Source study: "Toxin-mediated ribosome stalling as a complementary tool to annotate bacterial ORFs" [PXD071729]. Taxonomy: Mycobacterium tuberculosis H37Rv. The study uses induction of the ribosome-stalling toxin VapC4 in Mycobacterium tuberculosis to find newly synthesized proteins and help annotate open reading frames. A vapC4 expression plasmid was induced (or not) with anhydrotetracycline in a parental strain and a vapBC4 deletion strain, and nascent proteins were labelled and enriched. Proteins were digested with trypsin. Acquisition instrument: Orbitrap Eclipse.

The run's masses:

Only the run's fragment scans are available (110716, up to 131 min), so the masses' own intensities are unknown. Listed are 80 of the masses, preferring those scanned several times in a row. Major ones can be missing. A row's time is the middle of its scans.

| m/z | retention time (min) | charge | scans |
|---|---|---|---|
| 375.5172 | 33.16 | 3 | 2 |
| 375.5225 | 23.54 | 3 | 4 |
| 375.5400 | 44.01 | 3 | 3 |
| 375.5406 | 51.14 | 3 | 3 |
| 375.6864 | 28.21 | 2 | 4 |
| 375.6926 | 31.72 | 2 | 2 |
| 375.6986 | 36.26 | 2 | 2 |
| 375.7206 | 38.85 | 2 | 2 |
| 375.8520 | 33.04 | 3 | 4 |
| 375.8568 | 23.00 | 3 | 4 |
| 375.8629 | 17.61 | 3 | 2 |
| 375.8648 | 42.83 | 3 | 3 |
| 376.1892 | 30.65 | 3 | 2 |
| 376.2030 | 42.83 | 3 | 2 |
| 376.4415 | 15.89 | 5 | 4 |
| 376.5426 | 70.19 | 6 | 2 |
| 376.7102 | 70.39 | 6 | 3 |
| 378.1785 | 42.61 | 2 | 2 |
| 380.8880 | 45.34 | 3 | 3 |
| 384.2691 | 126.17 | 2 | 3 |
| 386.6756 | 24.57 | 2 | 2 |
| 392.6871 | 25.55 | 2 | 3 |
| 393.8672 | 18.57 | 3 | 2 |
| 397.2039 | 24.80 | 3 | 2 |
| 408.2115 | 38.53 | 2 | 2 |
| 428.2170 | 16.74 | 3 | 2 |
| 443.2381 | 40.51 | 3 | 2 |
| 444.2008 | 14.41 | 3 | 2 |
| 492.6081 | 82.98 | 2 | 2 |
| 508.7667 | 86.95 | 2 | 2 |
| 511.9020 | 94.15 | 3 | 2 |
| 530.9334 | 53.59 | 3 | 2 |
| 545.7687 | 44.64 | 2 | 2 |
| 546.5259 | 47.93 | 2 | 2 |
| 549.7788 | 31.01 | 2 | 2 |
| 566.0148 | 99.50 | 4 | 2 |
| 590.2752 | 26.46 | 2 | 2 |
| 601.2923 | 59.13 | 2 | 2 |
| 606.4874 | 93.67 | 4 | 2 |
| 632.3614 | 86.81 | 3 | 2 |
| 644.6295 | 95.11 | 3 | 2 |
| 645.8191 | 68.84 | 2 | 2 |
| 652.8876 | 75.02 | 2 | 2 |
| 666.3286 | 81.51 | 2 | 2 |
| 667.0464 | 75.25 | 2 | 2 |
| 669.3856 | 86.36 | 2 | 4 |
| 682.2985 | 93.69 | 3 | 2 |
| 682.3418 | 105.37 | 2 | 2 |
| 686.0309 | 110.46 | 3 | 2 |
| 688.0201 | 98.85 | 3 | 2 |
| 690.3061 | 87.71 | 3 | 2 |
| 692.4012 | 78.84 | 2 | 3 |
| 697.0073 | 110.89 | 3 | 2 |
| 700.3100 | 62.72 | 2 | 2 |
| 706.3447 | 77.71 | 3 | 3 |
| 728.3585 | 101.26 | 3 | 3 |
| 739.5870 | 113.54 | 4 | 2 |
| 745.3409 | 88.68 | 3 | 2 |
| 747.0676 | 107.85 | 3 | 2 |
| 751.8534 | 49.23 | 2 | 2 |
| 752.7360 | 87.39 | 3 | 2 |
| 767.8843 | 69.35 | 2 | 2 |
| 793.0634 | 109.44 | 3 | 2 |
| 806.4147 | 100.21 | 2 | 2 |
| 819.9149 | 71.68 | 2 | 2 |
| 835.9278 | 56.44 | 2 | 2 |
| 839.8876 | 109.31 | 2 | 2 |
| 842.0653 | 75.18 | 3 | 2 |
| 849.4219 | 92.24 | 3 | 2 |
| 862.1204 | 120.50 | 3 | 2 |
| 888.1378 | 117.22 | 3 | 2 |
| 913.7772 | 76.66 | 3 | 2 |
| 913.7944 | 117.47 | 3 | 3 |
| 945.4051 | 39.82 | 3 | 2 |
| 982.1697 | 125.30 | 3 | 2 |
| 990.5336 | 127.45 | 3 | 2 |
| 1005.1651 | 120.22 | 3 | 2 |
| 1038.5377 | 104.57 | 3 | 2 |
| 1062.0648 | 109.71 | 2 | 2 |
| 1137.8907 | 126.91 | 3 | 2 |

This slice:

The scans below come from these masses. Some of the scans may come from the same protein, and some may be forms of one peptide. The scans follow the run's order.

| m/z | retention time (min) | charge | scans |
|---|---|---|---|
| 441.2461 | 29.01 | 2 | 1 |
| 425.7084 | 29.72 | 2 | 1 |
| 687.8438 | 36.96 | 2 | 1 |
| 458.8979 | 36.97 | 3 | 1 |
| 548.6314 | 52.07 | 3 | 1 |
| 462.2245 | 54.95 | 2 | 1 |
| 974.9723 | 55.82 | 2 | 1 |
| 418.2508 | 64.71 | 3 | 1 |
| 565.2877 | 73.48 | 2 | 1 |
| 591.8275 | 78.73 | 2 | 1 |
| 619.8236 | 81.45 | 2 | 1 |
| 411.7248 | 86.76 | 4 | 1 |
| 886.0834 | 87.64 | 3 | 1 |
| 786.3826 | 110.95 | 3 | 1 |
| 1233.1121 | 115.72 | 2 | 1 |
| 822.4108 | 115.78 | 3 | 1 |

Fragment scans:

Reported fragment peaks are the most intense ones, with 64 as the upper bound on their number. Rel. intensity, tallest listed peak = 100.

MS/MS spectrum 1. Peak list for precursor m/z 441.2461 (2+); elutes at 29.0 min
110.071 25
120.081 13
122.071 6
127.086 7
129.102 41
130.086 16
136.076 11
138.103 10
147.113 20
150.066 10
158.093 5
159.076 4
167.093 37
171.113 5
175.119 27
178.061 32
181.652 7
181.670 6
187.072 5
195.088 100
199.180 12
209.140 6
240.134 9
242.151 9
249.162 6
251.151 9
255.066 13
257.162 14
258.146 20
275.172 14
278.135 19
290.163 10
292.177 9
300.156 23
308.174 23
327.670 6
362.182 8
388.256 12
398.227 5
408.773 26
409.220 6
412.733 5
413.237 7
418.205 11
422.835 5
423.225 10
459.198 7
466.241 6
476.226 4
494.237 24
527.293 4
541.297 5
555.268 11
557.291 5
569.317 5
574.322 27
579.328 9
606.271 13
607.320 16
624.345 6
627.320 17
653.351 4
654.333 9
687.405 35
Leading candidate: GHLGELQK (0.99)
Protein: Sec-independent protein translocase protein TatB (tatB, P9WG99)
Assigned peaks:
ion	m/z
b2	195.088
y1-18	129.102
a2	167.093
y6	687.405
y5	574.322
imm(H)	110.071
b5	494.237
b3	308.174
internal LGE	300.156
y1	147.113
y2-17	258.146
b6	607.320
y1-17	130.086
y2-18	257.162
y2	275.172
y3	388.256
b3-18	290.163
a6	579.328
internal HL	251.151
internal LQ	242.151
internal LGEL	413.237
a5	466.241
y7(2+)	412.733
internal LG	171.113
internal GE	187.072
y5-17	557.291
b5-18	476.226
internal GE-28	159.076

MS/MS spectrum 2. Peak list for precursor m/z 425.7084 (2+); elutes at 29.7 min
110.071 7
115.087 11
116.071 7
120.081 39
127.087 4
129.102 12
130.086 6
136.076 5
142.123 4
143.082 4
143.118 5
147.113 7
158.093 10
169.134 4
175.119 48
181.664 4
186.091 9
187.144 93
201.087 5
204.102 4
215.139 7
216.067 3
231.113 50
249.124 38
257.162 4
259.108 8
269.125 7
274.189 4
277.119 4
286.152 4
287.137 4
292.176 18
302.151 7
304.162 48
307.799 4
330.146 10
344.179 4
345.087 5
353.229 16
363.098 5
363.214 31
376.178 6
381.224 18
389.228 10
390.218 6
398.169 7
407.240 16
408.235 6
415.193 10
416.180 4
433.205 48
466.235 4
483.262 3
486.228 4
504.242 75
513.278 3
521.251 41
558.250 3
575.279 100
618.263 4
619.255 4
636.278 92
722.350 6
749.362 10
Leading candidate: TLDSC[Carbamidomethyl]VR (0.95)
Protein: Probable PhiRv1 phage protein (Rv1576c, O06614)
Assigned peaks:
ion	m/z
a2	187.144
y5	636.278
y1	175.119
y4	521.251
y6	749.362
y1-17	158.093
b2	215.139
internal DSC[Carbamidomethyl]	363.098
internal DSC[Carbamidomethyl]-18	345.087
y5-18	618.263
y2	274.189
y5-17	619.255
y2-17	257.162
Further peaks fit a co-eluting peptide: EFAAEER (2+, m/z 426.20): b2 277.119, y2 304.162, y3 433.205, y4 504.242, y5 575.279, y6 722.350

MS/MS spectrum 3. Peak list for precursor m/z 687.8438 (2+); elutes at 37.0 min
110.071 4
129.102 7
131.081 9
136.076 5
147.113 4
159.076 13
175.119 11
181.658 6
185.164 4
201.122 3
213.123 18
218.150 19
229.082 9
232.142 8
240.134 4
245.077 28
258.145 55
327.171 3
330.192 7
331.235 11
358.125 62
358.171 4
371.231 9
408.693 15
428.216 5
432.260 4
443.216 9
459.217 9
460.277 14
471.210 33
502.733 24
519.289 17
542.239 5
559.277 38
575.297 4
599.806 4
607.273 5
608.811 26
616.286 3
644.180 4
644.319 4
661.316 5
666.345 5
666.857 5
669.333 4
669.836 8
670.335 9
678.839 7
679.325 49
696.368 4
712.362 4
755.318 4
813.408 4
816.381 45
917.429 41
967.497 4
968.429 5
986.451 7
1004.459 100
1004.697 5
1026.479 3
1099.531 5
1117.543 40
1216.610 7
Leading candidate: SAVLSTHC[Carbamidomethyl]STVGR (0.99)
Protein: Possible oxidoreductase (Rv0044c, P71701)
Assigned peaks:
ion	m/z
y9	1004.459
b3	258.145
y6	679.325
y7	816.381
y8	917.429
y10	1117.543
y10(2+)	559.277
y11(2+)	608.811
y9(2+)	502.733
y5	519.289
y7(2+)	408.693
b2	159.076
y1	175.119
y8(2+)	459.217
a2	131.081
b4	371.231
y2	232.142
precursor-18(2+)	678.839
y9-18	986.451
y11	1216.610
y10-18	1099.531
y6-18	661.316
b7	696.368
imm(H)	110.071
y4	432.260
y11-18(2+)	599.806
b3-18	240.134
b10-18	1026.479
internal LS	201.122

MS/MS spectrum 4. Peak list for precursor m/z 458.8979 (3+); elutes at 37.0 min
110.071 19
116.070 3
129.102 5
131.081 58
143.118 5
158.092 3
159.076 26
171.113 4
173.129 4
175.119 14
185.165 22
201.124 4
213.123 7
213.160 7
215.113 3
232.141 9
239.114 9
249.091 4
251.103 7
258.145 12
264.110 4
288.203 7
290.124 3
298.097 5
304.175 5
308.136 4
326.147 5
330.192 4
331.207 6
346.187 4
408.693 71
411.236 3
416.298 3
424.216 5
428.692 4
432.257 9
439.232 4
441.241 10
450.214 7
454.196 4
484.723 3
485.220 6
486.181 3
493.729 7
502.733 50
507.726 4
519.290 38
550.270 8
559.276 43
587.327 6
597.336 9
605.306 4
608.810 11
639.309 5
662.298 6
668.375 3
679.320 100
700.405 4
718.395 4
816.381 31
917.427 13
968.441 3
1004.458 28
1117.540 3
The same neutral mass as scan 3, in a different charge state and at about the same time. Recurring here: scan 3's y7, y7(2+), y8, y9, y9(2+), y10, y10(2+) and y11(2+).
Leading candidate: SAVLSTHC[Carbamidomethyl]STVGR (0.99)
Protein: Possible oxidoreductase (Rv0044c, P71701)
Assigned peaks:
ion	m/z
y6	679.320
y7(2+)	408.693
a2	131.081
y9(2+)	502.733
y10(2+)	559.276
y5	519.290
y7	816.381
y9	1004.458
b2	159.076
internal VL-28	185.165
imm(H)	110.071
y1	175.119
y8	917.427
b3	258.145
y11(2+)	608.810
internal TH	239.114
y2	232.141
y4	432.257
y10-18(2+)	550.270
internal VL	213.160
y9-18(2+)	493.729
y8-18(2+)	450.214
y3	331.207
y6-17	662.298
internal STH	326.147
internal AV-28	143.118
internal HC[Carbamidomethyl]	298.097
internal LSTH	439.232
internal LS-28	173.129
internal STH-18	308.136
internal LS	201.124
internal AV	171.113
y1-17	158.092
y10	1117.540
y2-17	215.113

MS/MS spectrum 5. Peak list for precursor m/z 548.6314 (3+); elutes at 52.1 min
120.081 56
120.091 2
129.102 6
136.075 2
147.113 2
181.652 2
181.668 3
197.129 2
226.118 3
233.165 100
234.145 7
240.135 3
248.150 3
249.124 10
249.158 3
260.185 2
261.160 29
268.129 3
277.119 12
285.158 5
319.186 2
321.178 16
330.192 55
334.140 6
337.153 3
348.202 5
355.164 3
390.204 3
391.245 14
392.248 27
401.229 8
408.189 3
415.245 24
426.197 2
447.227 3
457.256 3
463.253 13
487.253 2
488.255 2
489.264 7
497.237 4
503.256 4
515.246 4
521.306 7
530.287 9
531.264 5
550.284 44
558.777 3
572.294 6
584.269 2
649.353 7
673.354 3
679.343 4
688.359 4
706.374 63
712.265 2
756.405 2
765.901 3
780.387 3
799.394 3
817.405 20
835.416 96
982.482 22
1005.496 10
Leading candidate: IGVQLQPQHAPHYR (0.90)
Protein: Possible oxidoreductase (Rv0044c, P71701)
Assigned peaks:
ion	m/z
y8	1005.496
y4	572.294
y8(2+)	503.256
y11-17(2+)	679.343
y6	780.387
y13(2+)	765.901
y9-17(2+)	558.777
imm(Y)	136.075
Further peaks fit a co-eluting peptide: LFEGVSAASSK (2+, m/z 548.29): y1 147.113, y2 234.145, b2 261.160, y3 321.178, b3 390.204, b4 447.227, y5 463.253, y6 550.284, y7 649.353, y8 706.374, y9 835.416, y10 982.482

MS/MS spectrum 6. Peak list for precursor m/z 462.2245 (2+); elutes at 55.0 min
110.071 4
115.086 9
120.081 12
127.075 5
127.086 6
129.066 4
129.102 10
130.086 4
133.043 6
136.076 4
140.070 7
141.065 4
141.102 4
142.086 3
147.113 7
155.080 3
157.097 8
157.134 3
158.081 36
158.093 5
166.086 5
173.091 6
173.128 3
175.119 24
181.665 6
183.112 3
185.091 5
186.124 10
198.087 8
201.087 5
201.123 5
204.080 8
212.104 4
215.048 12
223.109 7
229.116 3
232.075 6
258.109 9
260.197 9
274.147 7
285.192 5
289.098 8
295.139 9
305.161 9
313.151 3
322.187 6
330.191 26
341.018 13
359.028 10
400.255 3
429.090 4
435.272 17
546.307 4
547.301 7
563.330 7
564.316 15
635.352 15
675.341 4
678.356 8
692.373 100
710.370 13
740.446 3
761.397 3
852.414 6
Leading candidate: AC[Carbamidomethyl]GAELFR (0.99)
Protein: peptide-methionine (R)-S-oxide reductase (msrB, I6YA00)
Assigned peaks:
ion	m/z
y6	692.373
y1	175.119
y3	435.272
y5	635.352
y4	564.316
imm(F)	120.081
y2-17	305.161
internal GAE	258.109
a2	204.080
b3	289.098
y4-17(2+)	274.147
y2	322.187
imm(C(cam))	133.043
internal AE-28	173.091
b2	232.075
y1-17	158.093
internal AE	201.087
y6-17	675.341
internal GA	129.066
y4-18	546.307

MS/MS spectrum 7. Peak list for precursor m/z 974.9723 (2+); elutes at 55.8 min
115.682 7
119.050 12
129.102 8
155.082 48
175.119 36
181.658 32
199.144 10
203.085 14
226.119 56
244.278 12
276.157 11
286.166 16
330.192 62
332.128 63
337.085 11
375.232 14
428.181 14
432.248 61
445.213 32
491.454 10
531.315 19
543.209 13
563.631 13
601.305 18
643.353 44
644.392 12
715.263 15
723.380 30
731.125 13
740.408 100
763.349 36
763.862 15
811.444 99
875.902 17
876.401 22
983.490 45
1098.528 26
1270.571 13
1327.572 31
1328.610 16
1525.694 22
Leading candidate: VVPGAPTGGDDGDAPPGNSLR (0.99)
Protein: Probable PhiRv1 phage protein (Rv1576c, O06614)
Assigned peaks:
ion	m/z
y7	740.408
y8	811.444
internal PGA	226.119
internal PG	155.082
y10	983.490
y6	643.353
y1	175.119
y16(2+)	763.349
y14	1327.572
y7-17	723.380
y11	1098.528
y16	1525.694
y19(2+)+i	876.401
y19(2+)	875.902
y3	375.232
internal PTGGD	428.181
y13	1270.571
internal PTGGDD	543.209
b2	199.144

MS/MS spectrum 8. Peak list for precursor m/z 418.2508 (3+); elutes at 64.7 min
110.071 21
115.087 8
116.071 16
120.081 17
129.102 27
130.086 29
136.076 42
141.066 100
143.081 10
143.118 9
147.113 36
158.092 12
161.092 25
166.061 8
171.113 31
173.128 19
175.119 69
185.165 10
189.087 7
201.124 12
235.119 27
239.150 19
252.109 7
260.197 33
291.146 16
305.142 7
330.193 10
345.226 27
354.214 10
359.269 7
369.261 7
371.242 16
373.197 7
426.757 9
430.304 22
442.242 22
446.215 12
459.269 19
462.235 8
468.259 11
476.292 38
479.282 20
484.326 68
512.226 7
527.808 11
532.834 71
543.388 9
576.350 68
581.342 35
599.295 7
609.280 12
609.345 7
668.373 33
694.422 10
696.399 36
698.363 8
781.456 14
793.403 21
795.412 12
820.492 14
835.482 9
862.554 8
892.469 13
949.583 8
Leading candidate: TSLVRPDLPVR (0.99)
Protein: Possible oxidoreductase (Rv0044c, P71701)
Assigned peaks:
ion	m/z
y9(2+)	532.834
y1	175.119
y10(2+)	576.350
y4	484.326
y8(2+)	476.292
y6	696.399
y5-18	581.342
a2	161.092
y3	371.242
y1-17	158.092
internal VRPD	468.259
y3-17	354.214
y7(2+)	426.757
y7-17	835.482
b2	189.087
internal LVR	369.261
Further peaks fit a co-eluting peptide: TPPHNYLAVIK (3+, m/z 418.24): y1 147.113, y2 260.197, y3 359.269, y4 430.304, y5 543.388, y7 820.492

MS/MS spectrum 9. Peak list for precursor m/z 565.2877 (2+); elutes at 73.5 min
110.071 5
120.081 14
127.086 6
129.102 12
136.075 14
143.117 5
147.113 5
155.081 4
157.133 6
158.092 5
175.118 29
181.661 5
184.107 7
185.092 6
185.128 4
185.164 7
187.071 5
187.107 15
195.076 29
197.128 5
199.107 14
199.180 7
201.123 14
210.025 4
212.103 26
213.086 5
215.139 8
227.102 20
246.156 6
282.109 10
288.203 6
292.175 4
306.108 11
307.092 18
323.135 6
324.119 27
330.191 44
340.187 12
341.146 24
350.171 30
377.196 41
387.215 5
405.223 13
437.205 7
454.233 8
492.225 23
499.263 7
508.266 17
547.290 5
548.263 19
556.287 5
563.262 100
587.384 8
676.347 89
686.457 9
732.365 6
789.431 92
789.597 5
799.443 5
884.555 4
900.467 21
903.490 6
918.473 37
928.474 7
Leading candidate: NPELLADMAR (0.99)
Protein: Possible oxidoreductase (Rv0044c, P71701)
Assigned peaks:
ion	m/z
y5	563.262
y7	789.431
y6	676.347
y3	377.196
y8	918.473
b2-17	195.076
y1	175.118
b3-17	324.119
b2	212.103
b3	341.146
y4	492.225
y8-18	900.467
internal PE	227.102
y9(2+)	508.266
internal PE-28	199.107
internal PEL	340.187
b4	454.233
b4-17	437.205
y9-18(2+)	499.263
a2	184.107
internal LA-28	157.133
b3-18	323.135
y2	246.156
precursor-18(2+)	556.287
y1-17	158.092
internal AD	187.071
internal LA	185.128

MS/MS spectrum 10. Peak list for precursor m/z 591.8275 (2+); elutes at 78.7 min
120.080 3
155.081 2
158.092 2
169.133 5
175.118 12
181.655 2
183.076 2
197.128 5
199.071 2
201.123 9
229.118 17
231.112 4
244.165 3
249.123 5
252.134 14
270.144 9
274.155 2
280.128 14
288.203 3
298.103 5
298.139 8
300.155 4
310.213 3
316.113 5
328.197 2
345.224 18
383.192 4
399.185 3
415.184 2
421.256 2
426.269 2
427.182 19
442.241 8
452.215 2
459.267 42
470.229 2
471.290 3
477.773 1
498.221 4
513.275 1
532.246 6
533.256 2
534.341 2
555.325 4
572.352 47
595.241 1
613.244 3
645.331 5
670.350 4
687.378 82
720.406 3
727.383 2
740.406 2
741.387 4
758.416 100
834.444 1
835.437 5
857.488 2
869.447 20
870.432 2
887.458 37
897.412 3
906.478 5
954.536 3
Leading candidate: DIPVLIGGGGER (0.99)
Protein: Possible oxidoreductase (Rv0044c, P71701)
Assigned peaks:
ion	m/z
y8	758.416
b2	229.118
y1	175.118
a2	201.123
y6	532.246
y7	645.331
y8-17	741.387
y10	954.536
internal IPV	310.213
y1-17	158.092
y9	857.488
y8-18	740.406
y10(2+)	477.773
Further peaks fit a co-eluting peptide: EFANGEIFVR (2+, m/z 591.30): y3 421.256, y4 534.341, y6 720.406, y7 834.444

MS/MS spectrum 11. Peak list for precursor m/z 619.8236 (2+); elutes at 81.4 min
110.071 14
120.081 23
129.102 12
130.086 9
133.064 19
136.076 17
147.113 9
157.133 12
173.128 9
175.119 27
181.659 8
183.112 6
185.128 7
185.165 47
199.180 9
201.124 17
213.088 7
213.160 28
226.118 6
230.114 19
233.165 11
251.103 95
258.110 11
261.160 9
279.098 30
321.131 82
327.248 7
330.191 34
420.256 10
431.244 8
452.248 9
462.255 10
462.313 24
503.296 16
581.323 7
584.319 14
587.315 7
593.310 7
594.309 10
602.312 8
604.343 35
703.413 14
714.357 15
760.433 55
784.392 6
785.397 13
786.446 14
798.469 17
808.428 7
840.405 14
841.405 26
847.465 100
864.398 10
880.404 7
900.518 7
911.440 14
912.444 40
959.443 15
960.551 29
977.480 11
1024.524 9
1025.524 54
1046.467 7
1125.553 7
Leading candidate: DYLSGVTSQLR (0.99)
Protein: Sec-independent protein translocase protein TatB (tatB, P9WG99)
Assigned peaks:
ion	m/z
y8	847.465
a2	251.103
y7	760.433
y5	604.343
b2	279.098
y9	960.551
y1	175.119
imm(Y)	136.076
y4	503.296
y6	703.413
y5-17	587.315

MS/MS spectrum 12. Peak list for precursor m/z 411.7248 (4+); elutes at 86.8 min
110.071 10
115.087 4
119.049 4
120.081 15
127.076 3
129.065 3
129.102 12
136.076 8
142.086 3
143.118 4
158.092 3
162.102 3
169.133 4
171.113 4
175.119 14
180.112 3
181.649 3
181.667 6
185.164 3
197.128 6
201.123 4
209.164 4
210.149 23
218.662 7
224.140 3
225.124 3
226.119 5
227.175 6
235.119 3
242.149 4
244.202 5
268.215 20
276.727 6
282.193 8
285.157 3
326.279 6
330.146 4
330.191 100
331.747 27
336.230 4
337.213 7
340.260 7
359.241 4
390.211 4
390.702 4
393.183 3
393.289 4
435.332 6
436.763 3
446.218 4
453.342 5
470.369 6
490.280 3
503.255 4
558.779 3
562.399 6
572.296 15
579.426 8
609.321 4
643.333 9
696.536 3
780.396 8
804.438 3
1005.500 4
Same neutral mass as scan 5, in a different charge state, but 35 min later. Recurring here: scan 5's y4, y6, y8 and y8(2+).
Leading candidate: IGVQLQPQHAPHYR (0.90)
Protein: Possible oxidoreductase (Rv0044c, P71701)
Assigned peaks:
ion	m/z
y4	572.296
y1	175.119
imm(H)	110.071
y5	643.333
imm(Y)	136.076
y6	780.396
y8	1005.500
y6(2+)	390.702
y7-17(2+)	446.218
b2	171.113
y8(2+)	503.255
a2	143.118
y9-17(2+)	558.779
y1-17	158.092

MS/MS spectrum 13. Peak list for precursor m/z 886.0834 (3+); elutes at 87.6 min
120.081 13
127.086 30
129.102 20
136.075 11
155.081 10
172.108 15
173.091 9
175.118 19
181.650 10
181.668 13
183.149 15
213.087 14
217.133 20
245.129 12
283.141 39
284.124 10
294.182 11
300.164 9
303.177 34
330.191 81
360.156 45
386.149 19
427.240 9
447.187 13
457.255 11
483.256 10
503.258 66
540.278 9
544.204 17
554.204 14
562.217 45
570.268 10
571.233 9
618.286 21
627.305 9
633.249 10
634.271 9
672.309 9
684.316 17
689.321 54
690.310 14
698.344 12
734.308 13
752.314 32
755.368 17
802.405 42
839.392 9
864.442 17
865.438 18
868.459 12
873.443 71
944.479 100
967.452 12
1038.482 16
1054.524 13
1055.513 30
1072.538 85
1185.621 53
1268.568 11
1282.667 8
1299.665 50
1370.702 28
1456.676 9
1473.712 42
Leading candidate: KPDAAGSAGPDATEQIGAGPIPFDSDAT (0.90)
Protein: Sec-independent protein translocase protein TatB (tatB, P9WG99)
Assigned peaks:
ion	m/z
y7	752.314
b9	755.368
b12	1038.482
b15-17(2+)	690.310
imm(F)	120.081
y7-18	734.308
b8	698.344
b11	967.452
b14	1268.568
b5	483.256
b13(2+)	570.268
b19-17(2+)	839.392
b6	540.278
b7	627.305
y2-18	173.091

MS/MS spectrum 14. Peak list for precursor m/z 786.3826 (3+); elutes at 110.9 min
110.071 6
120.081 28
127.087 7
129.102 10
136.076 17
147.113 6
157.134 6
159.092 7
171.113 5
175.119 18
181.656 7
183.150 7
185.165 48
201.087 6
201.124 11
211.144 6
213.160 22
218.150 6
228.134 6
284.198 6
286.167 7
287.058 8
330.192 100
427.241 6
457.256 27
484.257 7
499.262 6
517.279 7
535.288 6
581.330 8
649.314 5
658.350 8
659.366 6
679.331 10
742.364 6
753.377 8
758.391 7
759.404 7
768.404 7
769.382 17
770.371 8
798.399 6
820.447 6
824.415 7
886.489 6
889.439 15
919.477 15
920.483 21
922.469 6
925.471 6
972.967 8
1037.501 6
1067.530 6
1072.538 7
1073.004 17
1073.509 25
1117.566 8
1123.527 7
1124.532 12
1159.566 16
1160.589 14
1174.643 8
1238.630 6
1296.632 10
Leading candidate: LVAEYADIWHSFTAGDSYLAK (0.90)
Protein: Possible oxidoreductase (Rv0044c, P71701)
Assigned peaks:
ion	m/z
a2	185.165
imm(F)	120.081
y19(2+)+i	1073.509
b2	213.160
imm(Y)	136.076
y19(2+)	1073.004
y11	1159.566
y2-17	201.124
y12	1296.632
y1-18	129.102
y6-17	679.331
y5	581.330
y17(2+)	972.967
y7	753.377
y10	1072.538
imm(W)	159.092
y8	824.415
imm(H)	110.071
y1	147.113
y9	925.471
y2	218.150
b3	284.198
y14(2+)	798.399

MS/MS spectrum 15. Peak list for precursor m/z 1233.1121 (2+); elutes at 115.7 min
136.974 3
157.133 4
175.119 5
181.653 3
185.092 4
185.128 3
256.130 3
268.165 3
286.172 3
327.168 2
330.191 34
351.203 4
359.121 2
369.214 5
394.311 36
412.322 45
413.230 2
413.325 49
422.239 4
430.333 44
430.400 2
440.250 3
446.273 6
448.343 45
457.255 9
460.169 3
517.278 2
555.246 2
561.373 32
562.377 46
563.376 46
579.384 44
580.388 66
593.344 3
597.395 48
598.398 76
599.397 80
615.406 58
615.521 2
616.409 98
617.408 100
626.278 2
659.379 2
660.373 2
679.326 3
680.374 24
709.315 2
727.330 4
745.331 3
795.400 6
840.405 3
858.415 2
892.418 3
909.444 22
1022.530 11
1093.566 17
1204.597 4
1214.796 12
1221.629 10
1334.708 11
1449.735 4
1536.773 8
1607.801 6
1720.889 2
Leading candidate: ALTTAGDDLASDLQAINDSFGTLR (0.90)
Protein: Putative antitoxin VapB10 (vapB10, P9WLZ1)
Assigned peaks:
ion	m/z
y6	680.374
y8	909.444
y10	1093.566
y9	1022.530
y12	1334.708
y11	1221.629
y14	1536.773
y7	795.400
y4	446.273
y15	1607.801
y1	175.119
b4-18	369.214
b8-18	727.330
y11-17	1204.597
a2	157.133
y13	1449.735
b2	185.128
b8	745.331
b9-18	840.405
y5	593.344
y8-17	892.418
b3-18	268.165
b5-18	440.250
b9	858.415
y16	1720.889

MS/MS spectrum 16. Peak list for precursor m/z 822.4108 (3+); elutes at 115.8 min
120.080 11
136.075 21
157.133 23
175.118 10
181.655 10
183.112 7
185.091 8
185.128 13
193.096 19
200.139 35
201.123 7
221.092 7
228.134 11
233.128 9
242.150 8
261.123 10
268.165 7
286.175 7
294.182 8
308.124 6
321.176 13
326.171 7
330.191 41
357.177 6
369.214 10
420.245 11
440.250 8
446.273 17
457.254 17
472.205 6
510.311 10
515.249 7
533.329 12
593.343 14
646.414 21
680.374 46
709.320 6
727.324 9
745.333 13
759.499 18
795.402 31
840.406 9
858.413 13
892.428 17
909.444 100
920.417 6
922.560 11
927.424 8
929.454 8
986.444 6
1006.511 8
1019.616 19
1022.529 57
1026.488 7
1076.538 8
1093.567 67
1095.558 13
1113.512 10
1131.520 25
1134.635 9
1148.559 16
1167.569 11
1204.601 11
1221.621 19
The same neutral mass as scan 15, in a different charge state and at about the same time. Recurring here: that scan's y4, y5, y6, y7, y8, y9, y10 and y11.
Leading candidate: ALTTAGDDLASDLQAINDSFGTLR (0.99)
Protein: Putative antitoxin VapB10 (vapB10, P9WLZ1)
Assigned peaks:
ion	m/z
y8	909.444
y10	1093.567
y9	1022.529
y6	680.374
internal IN-28	200.139
y7	795.402
b12	1131.520
a2	157.133
y11	1221.621
y4	446.273
y8-17	892.428
y5	593.343
b2	185.128
b8	745.333
b9	858.413
internal IN	228.134
y11-17	1204.601
imm(F)	120.080
b12-18	1113.512
b4-18	369.214
y1	175.118
b9-18	840.406
b8-18	727.324
internal LQ	242.150
b10	929.454
y10-17	1076.538
b5-18	440.250
b3	286.175
b3-18	268.165
internal DLQ	357.177
Further peaks fit a co-eluting peptide: GYISGYFVTDPERQEAVLEDPYILLVSSK (4+, m/z 822.92): b2 221.092, y3 321.176, y4 420.245, y5 533.329, y6 646.414, y7 759.499, y8 922.560, y9 1019.616, y10 1134.635

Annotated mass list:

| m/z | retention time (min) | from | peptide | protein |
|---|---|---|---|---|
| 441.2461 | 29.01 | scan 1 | GHLGELQK | tatB |
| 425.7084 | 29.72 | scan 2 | TLDSC[Carbamidomethyl]VR | Probable PhiRv1 phage protein (O06614) |
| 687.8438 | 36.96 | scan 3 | SAVLSTHC[Carbamidomethyl]STVGR | Possible oxidoreductase (P71701) |
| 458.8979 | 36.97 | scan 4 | SAVLSTHC[Carbamidomethyl]STVGR | Possible oxidoreductase (P71701) |
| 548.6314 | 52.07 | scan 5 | IGVQLQPQHAPHYR | Possible oxidoreductase (P71701) |
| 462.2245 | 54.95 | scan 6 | AC[Carbamidomethyl]GAELFR | msrB |
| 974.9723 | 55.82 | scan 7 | VVPGAPTGGDDGDAPPGNSLR | Probable PhiRv1 phage protein (O06614) |
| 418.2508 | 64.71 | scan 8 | TSLVRPDLPVR | Possible oxidoreductase (P71701) |
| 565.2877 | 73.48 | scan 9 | NPELLADMAR | Possible oxidoreductase (P71701) |
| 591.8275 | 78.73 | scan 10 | DIPVLIGGGGER | Possible oxidoreductase (P71701) |
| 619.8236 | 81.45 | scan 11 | DYLSGVTSQLR | tatB |
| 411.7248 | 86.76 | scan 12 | IGVQLQPQHAPHYR | Possible oxidoreductase (P71701) |
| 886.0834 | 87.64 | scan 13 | KPDAAGSAGPDATEQIGAGPIPFDSDAT | tatB |
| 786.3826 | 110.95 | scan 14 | LVAEYADIWHSFTAGDSYLAK | Possible oxidoreductase (P71701) |
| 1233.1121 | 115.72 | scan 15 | ALTTAGDDLASDLQAINDSFGTLR | vapB10 |
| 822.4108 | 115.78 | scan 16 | ALTTAGDDLASDLQAINDSFGTLR | vapB10 |

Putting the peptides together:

- Scans 1, 11 and 13: 3 peptides of Sec-independent protein translocase protein TatB (tatB, P9WG99). These scans cover residues 42-52, 64-71 and 104-131 of its 131 residues.
- Scans 2 and 7: 2 peptides of Probable PhiRv1 phage protein (Rv1576c, O06614). These scans cover residues 73-93 and 99-105 of its 473 residues.
- Scans 3, 4, 5, 8, 9, 10, 12 and 14: 6 peptides of Possible oxidoreductase (Rv0044c, P71701). These scans cover residues 2-26, 90-99, 160-171 and 176-209 of its 264 residues.